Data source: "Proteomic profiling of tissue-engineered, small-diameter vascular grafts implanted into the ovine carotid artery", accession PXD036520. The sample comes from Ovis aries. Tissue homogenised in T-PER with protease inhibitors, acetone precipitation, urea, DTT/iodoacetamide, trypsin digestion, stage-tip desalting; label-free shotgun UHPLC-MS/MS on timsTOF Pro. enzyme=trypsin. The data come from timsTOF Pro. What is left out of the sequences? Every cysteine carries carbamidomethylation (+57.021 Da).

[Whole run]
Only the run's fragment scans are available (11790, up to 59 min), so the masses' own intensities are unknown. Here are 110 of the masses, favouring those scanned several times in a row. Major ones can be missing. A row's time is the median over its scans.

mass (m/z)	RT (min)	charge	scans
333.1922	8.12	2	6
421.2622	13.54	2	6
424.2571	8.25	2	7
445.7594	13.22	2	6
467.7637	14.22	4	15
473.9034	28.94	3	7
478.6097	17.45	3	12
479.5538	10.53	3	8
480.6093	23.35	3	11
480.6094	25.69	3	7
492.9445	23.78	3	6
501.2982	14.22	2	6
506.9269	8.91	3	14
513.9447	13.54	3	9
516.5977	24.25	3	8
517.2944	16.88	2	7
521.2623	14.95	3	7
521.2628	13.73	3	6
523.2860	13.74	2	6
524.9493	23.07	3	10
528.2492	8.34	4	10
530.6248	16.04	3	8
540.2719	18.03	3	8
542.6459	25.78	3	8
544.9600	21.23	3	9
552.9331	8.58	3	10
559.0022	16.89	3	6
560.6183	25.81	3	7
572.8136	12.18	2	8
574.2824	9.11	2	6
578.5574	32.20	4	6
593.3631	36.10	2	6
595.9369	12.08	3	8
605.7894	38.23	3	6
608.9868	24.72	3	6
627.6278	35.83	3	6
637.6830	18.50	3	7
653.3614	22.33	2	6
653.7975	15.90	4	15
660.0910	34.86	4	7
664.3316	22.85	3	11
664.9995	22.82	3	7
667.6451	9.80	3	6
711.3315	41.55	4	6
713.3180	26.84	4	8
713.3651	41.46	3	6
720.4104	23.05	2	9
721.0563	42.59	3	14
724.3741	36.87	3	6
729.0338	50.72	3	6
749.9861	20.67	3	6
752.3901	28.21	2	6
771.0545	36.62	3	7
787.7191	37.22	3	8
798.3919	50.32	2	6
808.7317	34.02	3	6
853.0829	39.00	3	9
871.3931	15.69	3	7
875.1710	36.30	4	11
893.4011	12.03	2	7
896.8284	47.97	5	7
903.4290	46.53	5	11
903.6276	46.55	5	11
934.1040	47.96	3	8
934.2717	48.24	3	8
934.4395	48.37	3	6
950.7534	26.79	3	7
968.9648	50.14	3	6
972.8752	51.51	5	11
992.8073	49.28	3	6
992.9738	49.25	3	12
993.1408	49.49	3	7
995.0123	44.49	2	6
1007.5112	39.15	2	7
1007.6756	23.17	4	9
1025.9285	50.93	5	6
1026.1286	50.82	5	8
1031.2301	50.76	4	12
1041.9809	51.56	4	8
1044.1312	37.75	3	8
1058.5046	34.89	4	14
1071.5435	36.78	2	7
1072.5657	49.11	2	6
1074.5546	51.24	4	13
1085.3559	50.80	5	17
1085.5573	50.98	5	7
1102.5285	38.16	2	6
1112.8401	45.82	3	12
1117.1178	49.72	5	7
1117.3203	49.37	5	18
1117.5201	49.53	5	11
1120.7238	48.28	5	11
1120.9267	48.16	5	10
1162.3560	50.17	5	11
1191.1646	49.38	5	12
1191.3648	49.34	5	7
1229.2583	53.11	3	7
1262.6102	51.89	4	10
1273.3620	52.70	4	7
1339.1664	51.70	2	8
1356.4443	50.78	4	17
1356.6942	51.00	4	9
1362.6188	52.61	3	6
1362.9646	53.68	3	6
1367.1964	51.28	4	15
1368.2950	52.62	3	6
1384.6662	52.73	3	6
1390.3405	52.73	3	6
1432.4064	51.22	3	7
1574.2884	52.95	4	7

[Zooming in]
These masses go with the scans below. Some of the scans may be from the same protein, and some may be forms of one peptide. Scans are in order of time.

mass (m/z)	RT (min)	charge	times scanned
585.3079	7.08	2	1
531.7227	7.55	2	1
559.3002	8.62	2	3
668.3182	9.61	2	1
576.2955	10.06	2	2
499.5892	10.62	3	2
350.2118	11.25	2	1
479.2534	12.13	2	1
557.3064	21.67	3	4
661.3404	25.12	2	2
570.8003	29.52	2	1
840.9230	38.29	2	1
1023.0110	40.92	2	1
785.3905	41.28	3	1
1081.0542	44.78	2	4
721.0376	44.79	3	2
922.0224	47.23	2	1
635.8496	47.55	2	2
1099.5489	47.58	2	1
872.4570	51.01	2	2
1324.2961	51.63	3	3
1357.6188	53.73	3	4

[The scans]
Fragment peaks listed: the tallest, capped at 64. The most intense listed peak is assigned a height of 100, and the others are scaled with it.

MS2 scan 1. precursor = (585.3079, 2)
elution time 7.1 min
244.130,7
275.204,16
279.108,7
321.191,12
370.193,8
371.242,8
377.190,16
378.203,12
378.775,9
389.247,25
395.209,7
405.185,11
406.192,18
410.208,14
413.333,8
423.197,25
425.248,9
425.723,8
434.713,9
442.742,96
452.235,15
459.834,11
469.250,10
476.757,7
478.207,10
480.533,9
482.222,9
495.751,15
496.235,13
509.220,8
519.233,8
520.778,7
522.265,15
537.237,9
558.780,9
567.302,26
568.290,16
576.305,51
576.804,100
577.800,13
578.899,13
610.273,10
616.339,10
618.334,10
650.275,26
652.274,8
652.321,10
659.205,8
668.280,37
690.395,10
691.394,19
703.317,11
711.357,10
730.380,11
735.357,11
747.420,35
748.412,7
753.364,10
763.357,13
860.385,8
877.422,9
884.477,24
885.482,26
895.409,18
Ions assigned: 275.204 (y2 +KK), 389.247 (y3 +N), 690.395 (y6 +GMI), 747.420 (y7 +G), 884.477 (y8 +H), 442.742 (y8++), 520.778 (y10++ +GV), 423.197 (b4), 537.237 (b6 +GG), 668.280 (b7 +M), 895.409 (b9 +IN), 371.242 (y3-H2O), 616.339 (y5-NH3), 730.380 (y7-NH3), 405.185 (b4-H2O), 519.233 (b6-H2O), 650.275 (b7-H2O), 763.357 (b8-H2O), 576.305 (parent-H2O++), 576.804 (parent-NH3++), 885.482 (y8 isotope)
Suggested sequence: EGVHGGMINKK (confidence 99%)

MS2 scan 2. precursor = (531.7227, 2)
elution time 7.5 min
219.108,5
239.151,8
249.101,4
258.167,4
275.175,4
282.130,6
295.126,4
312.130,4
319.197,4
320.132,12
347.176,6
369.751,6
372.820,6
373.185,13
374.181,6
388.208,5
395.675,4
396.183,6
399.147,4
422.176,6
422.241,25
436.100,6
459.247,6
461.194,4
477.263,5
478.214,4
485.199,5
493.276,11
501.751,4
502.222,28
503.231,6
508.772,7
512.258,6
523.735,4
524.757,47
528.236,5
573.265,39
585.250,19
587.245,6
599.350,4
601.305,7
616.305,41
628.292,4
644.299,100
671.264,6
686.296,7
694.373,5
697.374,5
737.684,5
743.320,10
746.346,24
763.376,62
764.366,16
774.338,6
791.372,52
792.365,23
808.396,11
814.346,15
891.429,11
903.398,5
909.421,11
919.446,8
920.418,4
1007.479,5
Ions assigned: 422.176 (y3 +SCR), 585.250 (y4 +Y), 686.296 (y5 +T), 743.320 (y6 +G), 814.346 (y7 +A), 249.101 (b2 +(-17.03)-QH), 320.132 (b3 +A), 478.214 (b5 +GT), 312.130 (b6-H2O++)
Suggested sequence: (-17.03)-QHAGTYSCR (confidence 90%)

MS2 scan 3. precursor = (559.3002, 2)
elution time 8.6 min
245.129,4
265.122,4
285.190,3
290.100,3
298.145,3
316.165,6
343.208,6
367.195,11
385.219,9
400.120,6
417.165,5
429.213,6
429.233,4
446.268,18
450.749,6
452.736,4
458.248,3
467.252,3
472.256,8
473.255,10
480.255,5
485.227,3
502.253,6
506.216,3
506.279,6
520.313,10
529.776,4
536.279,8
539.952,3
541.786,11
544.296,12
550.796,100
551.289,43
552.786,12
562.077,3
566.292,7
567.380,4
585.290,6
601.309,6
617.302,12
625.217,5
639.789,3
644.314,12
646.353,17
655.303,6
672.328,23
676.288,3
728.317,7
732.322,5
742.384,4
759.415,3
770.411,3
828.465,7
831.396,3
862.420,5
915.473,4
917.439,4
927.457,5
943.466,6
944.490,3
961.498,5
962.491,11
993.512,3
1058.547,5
Ions assigned: 446.268 (y4), 646.353 (y6 +AE), 862.420 (y8 +SE), 961.498 (y9 +V), 343.208 (b3 +RVS), 472.256 (b4 +E), 672.328 (b6 +AE), 943.466 (b9 +LAS), 245.129 (y2-NH3), 316.165 (y3-NH3), 655.303 (b6-NH3), 550.796 (parent-NH3++)
Suggested sequence: RVSEAELASR (confidence 99%)

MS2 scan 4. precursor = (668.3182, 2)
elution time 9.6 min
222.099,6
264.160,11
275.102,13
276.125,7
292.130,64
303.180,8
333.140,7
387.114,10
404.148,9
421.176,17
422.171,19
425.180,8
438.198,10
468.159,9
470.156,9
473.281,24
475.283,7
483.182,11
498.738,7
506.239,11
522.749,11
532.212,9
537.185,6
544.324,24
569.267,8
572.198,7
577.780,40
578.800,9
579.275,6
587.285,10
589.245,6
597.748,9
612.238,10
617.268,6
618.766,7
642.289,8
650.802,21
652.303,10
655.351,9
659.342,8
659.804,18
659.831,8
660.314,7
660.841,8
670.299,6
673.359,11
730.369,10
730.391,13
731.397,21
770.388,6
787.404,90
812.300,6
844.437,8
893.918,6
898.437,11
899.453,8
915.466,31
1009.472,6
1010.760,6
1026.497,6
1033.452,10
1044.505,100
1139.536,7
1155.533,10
Ions assigned: no assignments
Suggested sequence: unidentified

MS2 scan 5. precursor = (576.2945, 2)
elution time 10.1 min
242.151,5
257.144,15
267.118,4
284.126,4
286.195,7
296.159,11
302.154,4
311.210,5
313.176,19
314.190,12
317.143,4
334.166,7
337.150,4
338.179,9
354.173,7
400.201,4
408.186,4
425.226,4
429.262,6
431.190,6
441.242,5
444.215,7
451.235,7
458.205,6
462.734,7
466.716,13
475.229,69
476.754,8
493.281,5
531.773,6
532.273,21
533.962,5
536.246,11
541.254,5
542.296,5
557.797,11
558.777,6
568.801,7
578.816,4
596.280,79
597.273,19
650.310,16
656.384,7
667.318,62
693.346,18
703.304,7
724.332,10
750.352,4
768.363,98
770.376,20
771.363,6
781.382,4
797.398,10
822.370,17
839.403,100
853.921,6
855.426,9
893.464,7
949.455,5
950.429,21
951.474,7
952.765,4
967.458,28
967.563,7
Ions assigned: 338.179 (y2 +YR), 596.280 (y5 +GNS), 667.318 (y6 +A), 334.166 (y6++), 768.363 (y7 +T), 839.403 (y8 +A), 967.458 (y9 +Q), 408.186 (y3-NH3), 750.352 (y7-H2O), 822.370 (y8-NH3), 949.455 (y9-H2O), 950.429 (y9-NH3), 475.229 (y9-H2O++), 531.773 (y10-H2O++), 296.159 (b3-NH3), 242.151 (int LQ)
Suggested sequence: ALQATAGNSYR (confidence 99%)

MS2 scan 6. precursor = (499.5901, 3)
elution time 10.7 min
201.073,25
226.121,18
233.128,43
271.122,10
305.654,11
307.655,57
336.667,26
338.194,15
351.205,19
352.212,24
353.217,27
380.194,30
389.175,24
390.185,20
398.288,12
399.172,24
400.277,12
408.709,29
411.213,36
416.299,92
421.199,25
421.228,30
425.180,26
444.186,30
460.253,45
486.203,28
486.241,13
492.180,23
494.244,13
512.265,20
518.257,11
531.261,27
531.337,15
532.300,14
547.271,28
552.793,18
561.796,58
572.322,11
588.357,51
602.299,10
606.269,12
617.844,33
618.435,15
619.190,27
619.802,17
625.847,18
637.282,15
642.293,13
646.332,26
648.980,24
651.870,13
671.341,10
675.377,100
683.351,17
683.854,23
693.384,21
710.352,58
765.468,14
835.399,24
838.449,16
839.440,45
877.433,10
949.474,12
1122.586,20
Ions assigned: 416.299 (y3 +LRK), 588.357 (y5 +GD), 675.377 (y6 +S), 338.194 (y6++), 838.449 (y7 +Y), 512.265 (y9++ +GQ), 1122.586 (y10 +V), 561.796 (y10++), 625.847 (y11++ +K), 683.351 (y12++ +D), 531.261 (b5), 398.288 (y3-H2O), 411.213 (y7-NH3++), 949.474 (y8-NH3), 552.793 (y10-H2O++), 642.293 (b6-NH3), 683.854 (y12++ isotope)
Suggested sequence: MDKVGQYSGDLRK (confidence 99%)

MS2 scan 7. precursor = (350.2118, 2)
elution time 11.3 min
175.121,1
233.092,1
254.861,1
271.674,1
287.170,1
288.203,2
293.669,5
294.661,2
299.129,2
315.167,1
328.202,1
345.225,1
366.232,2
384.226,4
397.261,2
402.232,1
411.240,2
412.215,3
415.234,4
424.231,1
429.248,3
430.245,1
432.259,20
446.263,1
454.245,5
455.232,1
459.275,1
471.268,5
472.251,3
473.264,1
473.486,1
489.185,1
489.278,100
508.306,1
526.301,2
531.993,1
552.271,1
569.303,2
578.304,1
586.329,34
Ions assigned: 175.121 (y1 +R), 288.203 (y2 +L), 345.225 (y3 +G), 432.259 (y4 +S), 489.278 (y5 +G), 586.329 (y6 +P), 293.669 (y6++), 412.215 (b5), 328.202 (y3-NH3), 415.234 (y4-NH3), 471.268 (y5-H2O), 472.251 (y5-NH3), 569.303 (y6-NH3), 384.226 (a5), 315.167 (int GSGL)
Suggested sequence: LPGSGLR (confidence 99%)

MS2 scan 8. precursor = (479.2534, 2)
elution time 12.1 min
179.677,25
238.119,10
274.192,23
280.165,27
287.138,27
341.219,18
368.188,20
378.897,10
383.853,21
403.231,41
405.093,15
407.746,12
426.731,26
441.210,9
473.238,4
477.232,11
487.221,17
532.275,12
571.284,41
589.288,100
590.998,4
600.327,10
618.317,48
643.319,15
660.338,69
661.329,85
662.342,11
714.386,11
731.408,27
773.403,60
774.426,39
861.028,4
Ions assigned: 274.192 (y2 +VR), 403.231 (y3 +E), 532.275 (y4 +E), 589.288 (y5 +G), 660.338 (y6 +A), 773.403 (y7 +L), 571.284 (y5-H2O), 426.731 (y8-H2O++), 280.165 (b3-H2O)
Suggested sequence: SPLAGEEVR (confidence 99%)

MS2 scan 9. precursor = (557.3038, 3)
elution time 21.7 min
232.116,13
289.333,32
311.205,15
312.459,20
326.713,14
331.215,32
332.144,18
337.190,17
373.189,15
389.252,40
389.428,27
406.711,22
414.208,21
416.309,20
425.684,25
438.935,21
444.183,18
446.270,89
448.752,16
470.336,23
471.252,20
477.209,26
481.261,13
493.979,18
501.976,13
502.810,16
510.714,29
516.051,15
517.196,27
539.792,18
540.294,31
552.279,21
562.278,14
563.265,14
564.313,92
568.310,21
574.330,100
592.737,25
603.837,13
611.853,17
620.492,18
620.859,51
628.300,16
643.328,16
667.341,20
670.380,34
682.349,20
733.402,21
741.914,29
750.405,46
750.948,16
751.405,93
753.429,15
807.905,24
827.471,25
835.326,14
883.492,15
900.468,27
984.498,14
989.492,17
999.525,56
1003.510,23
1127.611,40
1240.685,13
Ions assigned: 389.252 (y3 +TIR), 446.270 (y4 +G), 574.330 (y5 +Q), 827.471 (y8 +GPV), 999.525 (y10 +GD), 1127.611 (y11 +K), 564.313 (y11++), 1240.685 (y12 +L), 620.859 (y12++), 670.380 (y13++ +V), 750.405 (y14++ +C), 900.468 (b9), 753.429 (y7-NH3), 611.853 (y12-H2O++), 539.792 (b11-H2O++), 373.189 (int CVL)
Suggested sequence: AVCVLKGDGPVQGTIR (confidence 99%)

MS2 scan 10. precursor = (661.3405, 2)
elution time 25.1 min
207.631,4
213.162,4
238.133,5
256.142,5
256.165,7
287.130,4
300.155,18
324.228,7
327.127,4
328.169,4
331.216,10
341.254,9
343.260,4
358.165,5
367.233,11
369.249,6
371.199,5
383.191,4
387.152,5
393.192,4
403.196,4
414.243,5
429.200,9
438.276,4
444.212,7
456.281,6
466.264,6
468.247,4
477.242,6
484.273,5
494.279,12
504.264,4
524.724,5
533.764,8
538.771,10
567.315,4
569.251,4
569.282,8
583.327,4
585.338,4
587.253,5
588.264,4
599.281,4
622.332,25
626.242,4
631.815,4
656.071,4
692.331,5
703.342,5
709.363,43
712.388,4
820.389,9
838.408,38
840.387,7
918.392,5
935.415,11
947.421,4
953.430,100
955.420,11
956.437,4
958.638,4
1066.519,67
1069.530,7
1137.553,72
Ions assigned: 494.279 (y4), 622.332 (y5 +Q), 709.363 (y6 +S), 838.408 (y7 +E), 953.430 (y8 +D), 1066.519 (y9 +L), 533.764 (y9++), 1137.553 (y10 +A), 569.282 (y10++), 256.165 (b3 +ALA), 369.249 (b4 +L), 484.273 (b5 +D), 477.242 (y4-NH3), 692.331 (y6-NH3), 820.389 (y7-H2O), 935.415 (y8-H2O), 466.264 (b5-H2O), 341.254 (a4), 456.281 (a5), 300.155 (int ALD), 429.200 (int ALDE)
Suggested sequence: ALALDESQYGVR (confidence 99%)

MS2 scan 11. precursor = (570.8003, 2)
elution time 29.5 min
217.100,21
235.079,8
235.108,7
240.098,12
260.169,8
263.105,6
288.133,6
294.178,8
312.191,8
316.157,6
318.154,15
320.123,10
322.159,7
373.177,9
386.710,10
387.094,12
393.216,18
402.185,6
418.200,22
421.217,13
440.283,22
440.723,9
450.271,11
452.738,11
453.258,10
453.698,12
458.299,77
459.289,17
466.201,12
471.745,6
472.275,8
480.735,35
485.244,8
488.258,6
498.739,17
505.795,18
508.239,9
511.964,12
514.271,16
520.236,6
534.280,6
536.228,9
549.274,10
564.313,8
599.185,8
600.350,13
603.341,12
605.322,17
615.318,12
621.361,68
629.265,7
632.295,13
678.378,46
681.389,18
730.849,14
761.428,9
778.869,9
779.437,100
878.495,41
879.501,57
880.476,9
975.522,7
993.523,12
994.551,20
Ions assigned: 458.299 (y4), 621.361 (y5 +Y), 678.378 (y6 +G), 779.437 (y7 +T), 878.495 (y8 +V), 993.523 (y9 +D), 263.105 (b2 +FD), 520.236 (b5 +VTG), 440.283 (y4-H2O), 603.341 (y5-H2O), 761.428 (y7-H2O), 975.522 (y9-H2O), 488.258 (y9-H2O++), 235.108 (a2), 312.191 (int PTI)
Suggested sequence: FDVTGYPTIK (confidence 99%)

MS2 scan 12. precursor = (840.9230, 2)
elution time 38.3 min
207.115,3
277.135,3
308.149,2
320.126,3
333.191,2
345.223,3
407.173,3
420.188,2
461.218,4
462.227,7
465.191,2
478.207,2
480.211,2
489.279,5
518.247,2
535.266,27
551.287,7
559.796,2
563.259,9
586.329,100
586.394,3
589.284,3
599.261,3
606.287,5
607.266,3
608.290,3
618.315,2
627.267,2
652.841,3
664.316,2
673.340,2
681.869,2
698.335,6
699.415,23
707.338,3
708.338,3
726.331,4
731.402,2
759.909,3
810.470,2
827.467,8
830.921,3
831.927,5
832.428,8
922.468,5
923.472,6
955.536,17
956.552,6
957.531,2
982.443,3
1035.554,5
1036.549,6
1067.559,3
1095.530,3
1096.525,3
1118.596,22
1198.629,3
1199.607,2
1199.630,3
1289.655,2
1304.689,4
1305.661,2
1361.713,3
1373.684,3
Against scan 7, the neutral mass is about 981.42 Da heavier. Recurring here: scan 7's y3, y5 and y6.
Ions assigned: 345.223 (y3 +GLR), 489.279 (y5 +GS), 586.329 (y6 +P), 699.415 (y7 +L), 827.467 (y8 +Q), 955.536 (y9 +Q), 1118.596 (y10 +Y), 559.796 (y10++), 1304.689 (y11 +W), 652.841 (y11++), 1361.713 (y12 +G), 563.259 (b5), 726.331 (b6 +Y), 982.443 (b8 +QQ), 1095.530 (b9 +L), 551.287 (y10-NH3++), 535.266 (a5), 698.335 (a6), 831.927 (parent-H2O++), 832.428 (parent-NH3++), 407.173 (int GWY), 420.188 (int YQQ), 478.207 (int WYQ), 1096.525 (b9 isotope)
Suggested sequence: YGVGWYQQLPGSGLR (confidence 90%)

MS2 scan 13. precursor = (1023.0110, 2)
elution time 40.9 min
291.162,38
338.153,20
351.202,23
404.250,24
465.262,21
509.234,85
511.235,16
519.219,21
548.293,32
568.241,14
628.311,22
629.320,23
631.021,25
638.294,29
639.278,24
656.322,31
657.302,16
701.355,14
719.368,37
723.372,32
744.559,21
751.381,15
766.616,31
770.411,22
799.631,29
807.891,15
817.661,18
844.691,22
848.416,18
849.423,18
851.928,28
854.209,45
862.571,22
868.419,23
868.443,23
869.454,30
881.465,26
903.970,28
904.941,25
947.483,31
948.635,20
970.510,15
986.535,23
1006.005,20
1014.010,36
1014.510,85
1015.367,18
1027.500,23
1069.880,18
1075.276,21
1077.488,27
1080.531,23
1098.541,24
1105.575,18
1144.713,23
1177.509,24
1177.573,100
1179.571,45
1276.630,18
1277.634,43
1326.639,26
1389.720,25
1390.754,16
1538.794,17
Ions assigned: 291.162 (y3 +GSK), 404.250 (y4 +L), 548.293 (y6 +GS), 719.368 (y8 +NG), 848.416 (y9 +E), 947.483 (y10 +V), 1177.573 (y12 +TE), 1276.630 (y13 +V), 1389.720 (y14 +L), 509.234 (b5), 868.443 (b8 +FLV), 1098.541 (b10 +TE), 1326.639 (b12 +VE), 701.355 (y8-H2O), 638.294 (b6-H2O), 639.278 (b6-NH3), 751.381 (b7-H2O), 1080.531 (b10-H2O), 1014.010 (parent-H2O++), 1014.510 (parent-NH3++), 849.423 (y9 isotope)
Suggested sequence: (-17.03)-QKGPDFLVTEVENGGSLGSK (confidence 99%)

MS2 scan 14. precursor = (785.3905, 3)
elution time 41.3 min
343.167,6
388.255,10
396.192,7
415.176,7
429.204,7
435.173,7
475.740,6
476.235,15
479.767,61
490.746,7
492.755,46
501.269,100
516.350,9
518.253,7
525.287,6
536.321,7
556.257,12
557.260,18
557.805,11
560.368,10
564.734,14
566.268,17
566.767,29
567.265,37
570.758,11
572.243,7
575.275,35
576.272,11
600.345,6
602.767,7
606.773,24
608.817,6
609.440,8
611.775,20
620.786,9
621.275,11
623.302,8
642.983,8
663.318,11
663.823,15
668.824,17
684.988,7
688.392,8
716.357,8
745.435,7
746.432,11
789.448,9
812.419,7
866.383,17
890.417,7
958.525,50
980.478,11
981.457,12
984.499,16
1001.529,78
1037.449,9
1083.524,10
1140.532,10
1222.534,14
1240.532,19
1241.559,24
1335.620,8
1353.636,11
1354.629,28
Ions assigned: no assignments
Suggested sequence: unassigned

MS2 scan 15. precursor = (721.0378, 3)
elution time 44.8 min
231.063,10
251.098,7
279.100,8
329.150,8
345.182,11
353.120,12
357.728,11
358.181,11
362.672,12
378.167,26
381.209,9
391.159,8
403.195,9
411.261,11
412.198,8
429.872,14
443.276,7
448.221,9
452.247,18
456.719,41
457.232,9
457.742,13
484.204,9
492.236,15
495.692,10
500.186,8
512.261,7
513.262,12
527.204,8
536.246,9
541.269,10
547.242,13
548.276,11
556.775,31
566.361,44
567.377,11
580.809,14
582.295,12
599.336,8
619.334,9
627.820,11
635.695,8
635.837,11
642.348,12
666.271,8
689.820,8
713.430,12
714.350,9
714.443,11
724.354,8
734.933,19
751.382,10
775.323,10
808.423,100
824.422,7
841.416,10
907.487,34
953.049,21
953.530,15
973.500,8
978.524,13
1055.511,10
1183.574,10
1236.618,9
Ions assigned: 381.209 (y3 +SFK), 452.247 (y4 +A), 808.423 (y8), 907.487 (y9 +V), 978.524 (y10 +A), 411.261 (b4), 599.336 (b6 +TS), 1183.574 (b12), 1236.618 (b13-H2O)
Suggested sequence: LSPITSDPTEAAAVGAVEASFK (confidence 90%)

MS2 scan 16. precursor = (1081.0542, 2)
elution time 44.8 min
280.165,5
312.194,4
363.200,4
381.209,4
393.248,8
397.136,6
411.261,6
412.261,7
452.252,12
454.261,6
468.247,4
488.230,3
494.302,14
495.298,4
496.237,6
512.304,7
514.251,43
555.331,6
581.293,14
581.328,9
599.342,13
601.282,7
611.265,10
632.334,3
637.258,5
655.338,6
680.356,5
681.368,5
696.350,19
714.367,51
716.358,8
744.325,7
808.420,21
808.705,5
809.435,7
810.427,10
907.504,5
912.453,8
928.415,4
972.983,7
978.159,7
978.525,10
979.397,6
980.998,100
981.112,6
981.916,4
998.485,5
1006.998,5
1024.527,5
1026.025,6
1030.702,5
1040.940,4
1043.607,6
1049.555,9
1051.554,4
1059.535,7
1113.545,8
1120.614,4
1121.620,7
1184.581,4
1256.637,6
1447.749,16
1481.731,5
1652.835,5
Same neutral mass as scan 15, in a different charge state and at about the same time. Recurring here: that scan's b4, b6, y3, y4, y8, y9 and y10.
Ions assigned: 381.209 (y3 +SFK), 452.252 (y4 +A), 581.293 (y5 +E), 680.356 (y6 +V), 808.420 (y8 +GA), 907.504 (y9 +V), 978.525 (y10 +A), 1049.555 (y11 +A), 1120.614 (y12 +A), 1447.749 (y15 +PTE), 980.998 (y20++), 1024.527 (y21++ +S), 411.261 (b4), 512.304 (b5 +T), 599.342 (b6 +S), 714.367 (b7 +D), 912.453 (b9 +PT), 1481.731 (b16), 363.200 (y3-H2O), 280.165 (b3-H2O), 393.248 (b4-H2O), 494.302 (b5-H2O), 581.328 (b6-H2O), 696.350 (b7-H2O), 312.194 (int PIT), 514.251 (int PITSD)
Suggested sequence: LSPITSDPTEAAAVGAVEASFK (confidence 99%)

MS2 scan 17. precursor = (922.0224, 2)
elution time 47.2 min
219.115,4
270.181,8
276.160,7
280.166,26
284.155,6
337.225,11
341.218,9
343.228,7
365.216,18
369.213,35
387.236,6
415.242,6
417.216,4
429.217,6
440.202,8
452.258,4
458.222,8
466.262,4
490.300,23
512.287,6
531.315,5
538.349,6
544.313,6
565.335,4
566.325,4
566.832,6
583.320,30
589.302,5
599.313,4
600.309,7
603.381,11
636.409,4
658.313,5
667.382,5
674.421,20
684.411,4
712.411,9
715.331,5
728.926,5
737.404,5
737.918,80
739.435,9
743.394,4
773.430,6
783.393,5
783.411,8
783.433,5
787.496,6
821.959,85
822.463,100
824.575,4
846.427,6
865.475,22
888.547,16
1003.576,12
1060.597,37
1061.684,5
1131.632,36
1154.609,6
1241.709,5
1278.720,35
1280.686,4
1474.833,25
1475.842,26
Ions assigned: 490.300 (y4), 603.381 (y5 +L), 674.421 (y6 +A), 787.496 (y7 +I), 888.547 (y8 +T), 1003.576 (y9 +D), 1060.597 (y10 +G), 1131.632 (y11 +A), 566.325 (y11++), 1278.720 (y12 +F), 1474.833 (y14 +PV), 737.918 (y14++), 773.430 (y15++ +A), 821.959 (y16++ +P), 865.475 (y17++ +S), 369.213 (b4), 466.262 (b5 +P), 565.335 (b6 +V), 712.411 (b7 +F), 783.433 (b8 +A), 728.926 (y14-H2O++), 280.166 (b3-H2O), 822.463 (b9-H2O), 270.181 (a3), 341.218 (a4), 684.411 (a7), 365.216 (int PAPV), 512.287 (int PAPVF), 583.320 (int PAPVFA), 566.832 (y11++ isotope), 1475.842 (y14 isotope)
Suggested sequence: ISPAPVFAGDTIALTITR (confidence 99%)

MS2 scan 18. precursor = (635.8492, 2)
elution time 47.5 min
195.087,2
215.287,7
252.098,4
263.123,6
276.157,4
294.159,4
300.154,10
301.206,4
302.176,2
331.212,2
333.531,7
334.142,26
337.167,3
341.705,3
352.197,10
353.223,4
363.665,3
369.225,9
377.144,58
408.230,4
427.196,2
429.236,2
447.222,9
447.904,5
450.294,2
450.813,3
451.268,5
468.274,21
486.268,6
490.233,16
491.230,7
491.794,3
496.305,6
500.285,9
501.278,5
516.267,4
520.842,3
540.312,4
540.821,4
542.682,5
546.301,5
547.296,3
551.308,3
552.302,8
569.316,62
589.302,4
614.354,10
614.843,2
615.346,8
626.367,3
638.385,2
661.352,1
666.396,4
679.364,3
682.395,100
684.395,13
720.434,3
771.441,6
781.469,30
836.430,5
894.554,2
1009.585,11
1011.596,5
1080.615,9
Ions assigned: 331.212 (y3 +VGR), 468.274 (y4 +H), 569.316 (y5 +T), 682.395 (y6 +L), 341.705 (y6++), 781.469 (y7 +V), 894.554 (y8 +L), 1009.585 (y9 +D), 1080.615 (y10 +A), 540.821 (y10++), 377.144 (b3 +(+43.01)-FAD), 490.233 (b4 +L), 589.302 (b5 +V), 551.308 (y5-H2O), 276.157 (y5-H2O++), 294.159 (int HVG), 300.154 (int ADL), 352.197 (int LTH), 451.268 (int VLTH)
Suggested sequence: (+43.01)-FADLVLTHVGR (confidence 90%)

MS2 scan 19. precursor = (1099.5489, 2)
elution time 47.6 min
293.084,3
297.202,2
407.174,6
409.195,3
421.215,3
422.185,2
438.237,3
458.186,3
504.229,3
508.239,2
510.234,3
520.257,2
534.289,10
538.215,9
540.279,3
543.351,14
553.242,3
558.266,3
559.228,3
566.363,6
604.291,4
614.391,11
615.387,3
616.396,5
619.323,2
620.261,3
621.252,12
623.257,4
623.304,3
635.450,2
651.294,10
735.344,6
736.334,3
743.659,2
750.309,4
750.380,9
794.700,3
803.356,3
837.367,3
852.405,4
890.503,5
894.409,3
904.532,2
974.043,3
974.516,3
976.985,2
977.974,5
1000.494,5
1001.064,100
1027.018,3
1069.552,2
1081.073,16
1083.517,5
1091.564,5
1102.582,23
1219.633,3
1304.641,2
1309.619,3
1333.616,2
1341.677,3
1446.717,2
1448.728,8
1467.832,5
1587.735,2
Ions assigned: 543.351 (y5), 614.391 (y6 +A), 890.503 (y8 +FE), 1448.728 (y13), 407.174 (b3 +FVC), 538.215 (b4 +M), 651.294 (b5 +L), 750.380 (b6 +V), 623.304 (a5)
Suggested sequence: FVCMLVTEDNVFEAPTVVK (confidence 90%)

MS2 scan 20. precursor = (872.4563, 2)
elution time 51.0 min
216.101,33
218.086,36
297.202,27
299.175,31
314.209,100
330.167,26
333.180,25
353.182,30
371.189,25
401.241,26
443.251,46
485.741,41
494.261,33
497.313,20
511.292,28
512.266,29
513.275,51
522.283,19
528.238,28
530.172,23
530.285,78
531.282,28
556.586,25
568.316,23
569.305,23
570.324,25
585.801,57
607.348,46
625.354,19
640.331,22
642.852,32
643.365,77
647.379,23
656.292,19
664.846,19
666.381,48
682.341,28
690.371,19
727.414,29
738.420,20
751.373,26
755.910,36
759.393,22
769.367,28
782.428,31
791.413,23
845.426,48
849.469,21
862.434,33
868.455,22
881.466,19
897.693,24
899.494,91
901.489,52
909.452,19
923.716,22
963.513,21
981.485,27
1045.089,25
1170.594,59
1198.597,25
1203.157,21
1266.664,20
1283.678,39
Ions assigned: 333.180 (y4), 899.494 (y9), 314.209 (b3 +SLL), 401.241 (b4 +S), 530.285 (b5 +E), 643.365 (b6 +L), 845.426 (b8 +SD), 1170.594 (b11 +PVE), 1283.678 (b12 +L), 216.101 (y3-H2O), 881.466 (y9-H2O), 625.354 (b6-H2O), 299.175 (int QVA), 330.167 (int LSE), 443.251 (int LLSE), 666.381 (int PVELQV)
Suggested sequence: SLLSELSDPVELQVAGS (confidence 99%)

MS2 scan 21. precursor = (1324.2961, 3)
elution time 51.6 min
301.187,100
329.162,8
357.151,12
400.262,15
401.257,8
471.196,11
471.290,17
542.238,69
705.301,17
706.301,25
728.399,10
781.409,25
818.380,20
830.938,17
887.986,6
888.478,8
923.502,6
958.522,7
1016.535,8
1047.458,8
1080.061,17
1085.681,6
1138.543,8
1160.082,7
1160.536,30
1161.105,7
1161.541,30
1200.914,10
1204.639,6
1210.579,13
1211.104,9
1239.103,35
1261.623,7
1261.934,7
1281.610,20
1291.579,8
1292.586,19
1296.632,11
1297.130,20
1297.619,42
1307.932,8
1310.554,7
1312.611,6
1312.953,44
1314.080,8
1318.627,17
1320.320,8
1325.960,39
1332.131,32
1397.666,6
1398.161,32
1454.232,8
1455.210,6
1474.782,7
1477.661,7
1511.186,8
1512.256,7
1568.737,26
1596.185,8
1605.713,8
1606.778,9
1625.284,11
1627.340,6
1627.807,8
Ions assigned: 301.187 (y3 +PGK), 400.262 (y4 +V), 471.290 (y5 +A), 728.399 (y7 +WA), 781.409 (y15++), 830.938 (y16++ +V), 958.522 (y19++ +AAI), 1080.061 (y21++ +QD), 1160.082 (y22++ +C), 1210.579 (y23++ +T), 1239.103 (y24++ +G), 1296.632 (y25++ +D), 1332.131 (y26++ +A), 706.301 (b6), 1161.541 (b10), 1318.627 (parent-NH3+++), 329.162 (int WAA), 1297.130 (y25++ isotope)
Suggested sequence: (+43.01)-AGWNAYIDNLM(+15.99)ADGTCQDAAIVGYKDSPSVWAAVPGK (confidence 30%)

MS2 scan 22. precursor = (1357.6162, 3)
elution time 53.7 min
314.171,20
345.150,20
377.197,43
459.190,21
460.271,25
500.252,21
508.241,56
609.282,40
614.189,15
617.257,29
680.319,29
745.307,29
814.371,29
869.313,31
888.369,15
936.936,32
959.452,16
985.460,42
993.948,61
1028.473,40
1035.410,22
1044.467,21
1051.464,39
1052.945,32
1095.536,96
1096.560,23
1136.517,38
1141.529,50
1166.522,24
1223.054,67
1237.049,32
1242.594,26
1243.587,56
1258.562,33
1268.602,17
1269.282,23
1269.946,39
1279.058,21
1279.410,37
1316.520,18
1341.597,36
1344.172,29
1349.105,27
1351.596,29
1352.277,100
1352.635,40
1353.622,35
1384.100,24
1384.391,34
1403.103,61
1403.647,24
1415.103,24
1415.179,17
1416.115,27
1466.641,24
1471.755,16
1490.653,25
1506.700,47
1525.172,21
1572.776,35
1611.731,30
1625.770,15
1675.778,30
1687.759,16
Ions assigned: 377.197 (y3 +MAR), 508.241 (y4 +M), 609.282 (y5 +T), 1095.536 (y9), 1242.594 (y10 +F), 993.948 (y18++), 1051.464 (y19++ +D), 1279.058 (y23++), 500.252 (b5), 1268.602 (b12), 1611.731 (y14-NH3), 1351.596 (parent-H2O+++), 314.171 (int AEL)
Suggested sequence: SLGQNPTEAELQDMINEVDADGN(+0.98)GTIDFPEFLTMMAR (confidence 55%)

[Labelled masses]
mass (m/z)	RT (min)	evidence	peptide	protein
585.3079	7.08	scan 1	EGVHGGMINKK	PFN1
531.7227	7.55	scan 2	(-17.03)-QHAGTYSCR	Ig-like domain-containing protein (A0A836CZR9)
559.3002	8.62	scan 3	RVSEAELASR	FBLN2
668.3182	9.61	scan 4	unknown	-
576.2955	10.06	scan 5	ALQATAGNSYR	LAMP1
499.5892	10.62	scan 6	MDKVGQYSGDLRK	Complement C3 (A0A836AC75)
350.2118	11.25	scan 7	LPGSGLR	Ig-like domain-containing protein (A0A835ZRY0)
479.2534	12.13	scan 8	SPLAGEEVR	Uncharacterized protein (A0AC11EQN5)
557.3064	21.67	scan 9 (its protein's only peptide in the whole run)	AVCVLKGDGPVQGTIR	SOD1 (rests on one peptide)
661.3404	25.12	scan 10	ALALDESQYGVR	HSD17B14
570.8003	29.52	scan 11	FDVTGYPTIK	Protein disulfide-isomerase A4 (A0A6P7E144)
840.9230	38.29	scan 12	YGVGWYQQLPGSGLR	Ig-like domain-containing protein (A0A835ZRY0)
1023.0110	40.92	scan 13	(-17.03)-QKGPDFLVTEVENGGSLGSK	PKM
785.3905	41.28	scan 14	unknown	-
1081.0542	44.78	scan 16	LSPITSDPTEAAAVGAVEASFK	PKM
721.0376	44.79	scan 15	LSPITSDPTEAAAVGAVEASFK	PKM
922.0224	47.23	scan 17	ISPAPVFAGDTIALTITR	FBLN2
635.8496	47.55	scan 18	(+43.01)-FADLVLTHVGR	Ig-like domain-containing protein (A0A836CZR9)
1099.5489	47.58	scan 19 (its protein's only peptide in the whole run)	FVCMLVTEDNVFEAPTVVK	CD166 antigen (A0A836APT3) (rests on one peptide)
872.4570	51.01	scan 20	SLLSELSDPVELQVAGS	Ig-like domain-containing protein (A0A836CZR9)
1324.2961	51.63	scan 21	(+43.01)-AGWNAYIDNLM(+15.99)ADGTCQDAAIVGYKDSPSVWAAVPGK (only a guess)	PFN1, if the peptide is right
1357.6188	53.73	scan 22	SLGQNPTEAELQDMINEVDADGN(+0.98)GTIDFPEFLTMMAR (uncertain)	CALM2, if the peptide is right

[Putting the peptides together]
- Scans 2, 18 and 20: 3 peptides of Ig-like domain-containing protein (JEQ12_005802, A0A836CZR9). These scans cover residues 460-479 and 487-503 of its 503 residues.
- Scans 3 and 17: 2 peptides of Fibulin 2 (FBLN2, A0AC11DFK7). These scans cover residues 552-561 and 1129-1146 of its 1207 residues.
- Scans 7 and 12: 2 peptides of Ig-like domain-containing protein (JEQ12_007502, A0A835ZRY0). These scans cover residues 80-94 of its 170 residues.
- Scans 13, 15 and 16: 2 peptides of Pyruvate kinase M1/2 (PKM, A0AC11ATU8). These scans cover residues 187-206 and 401-422 of its 531 residues.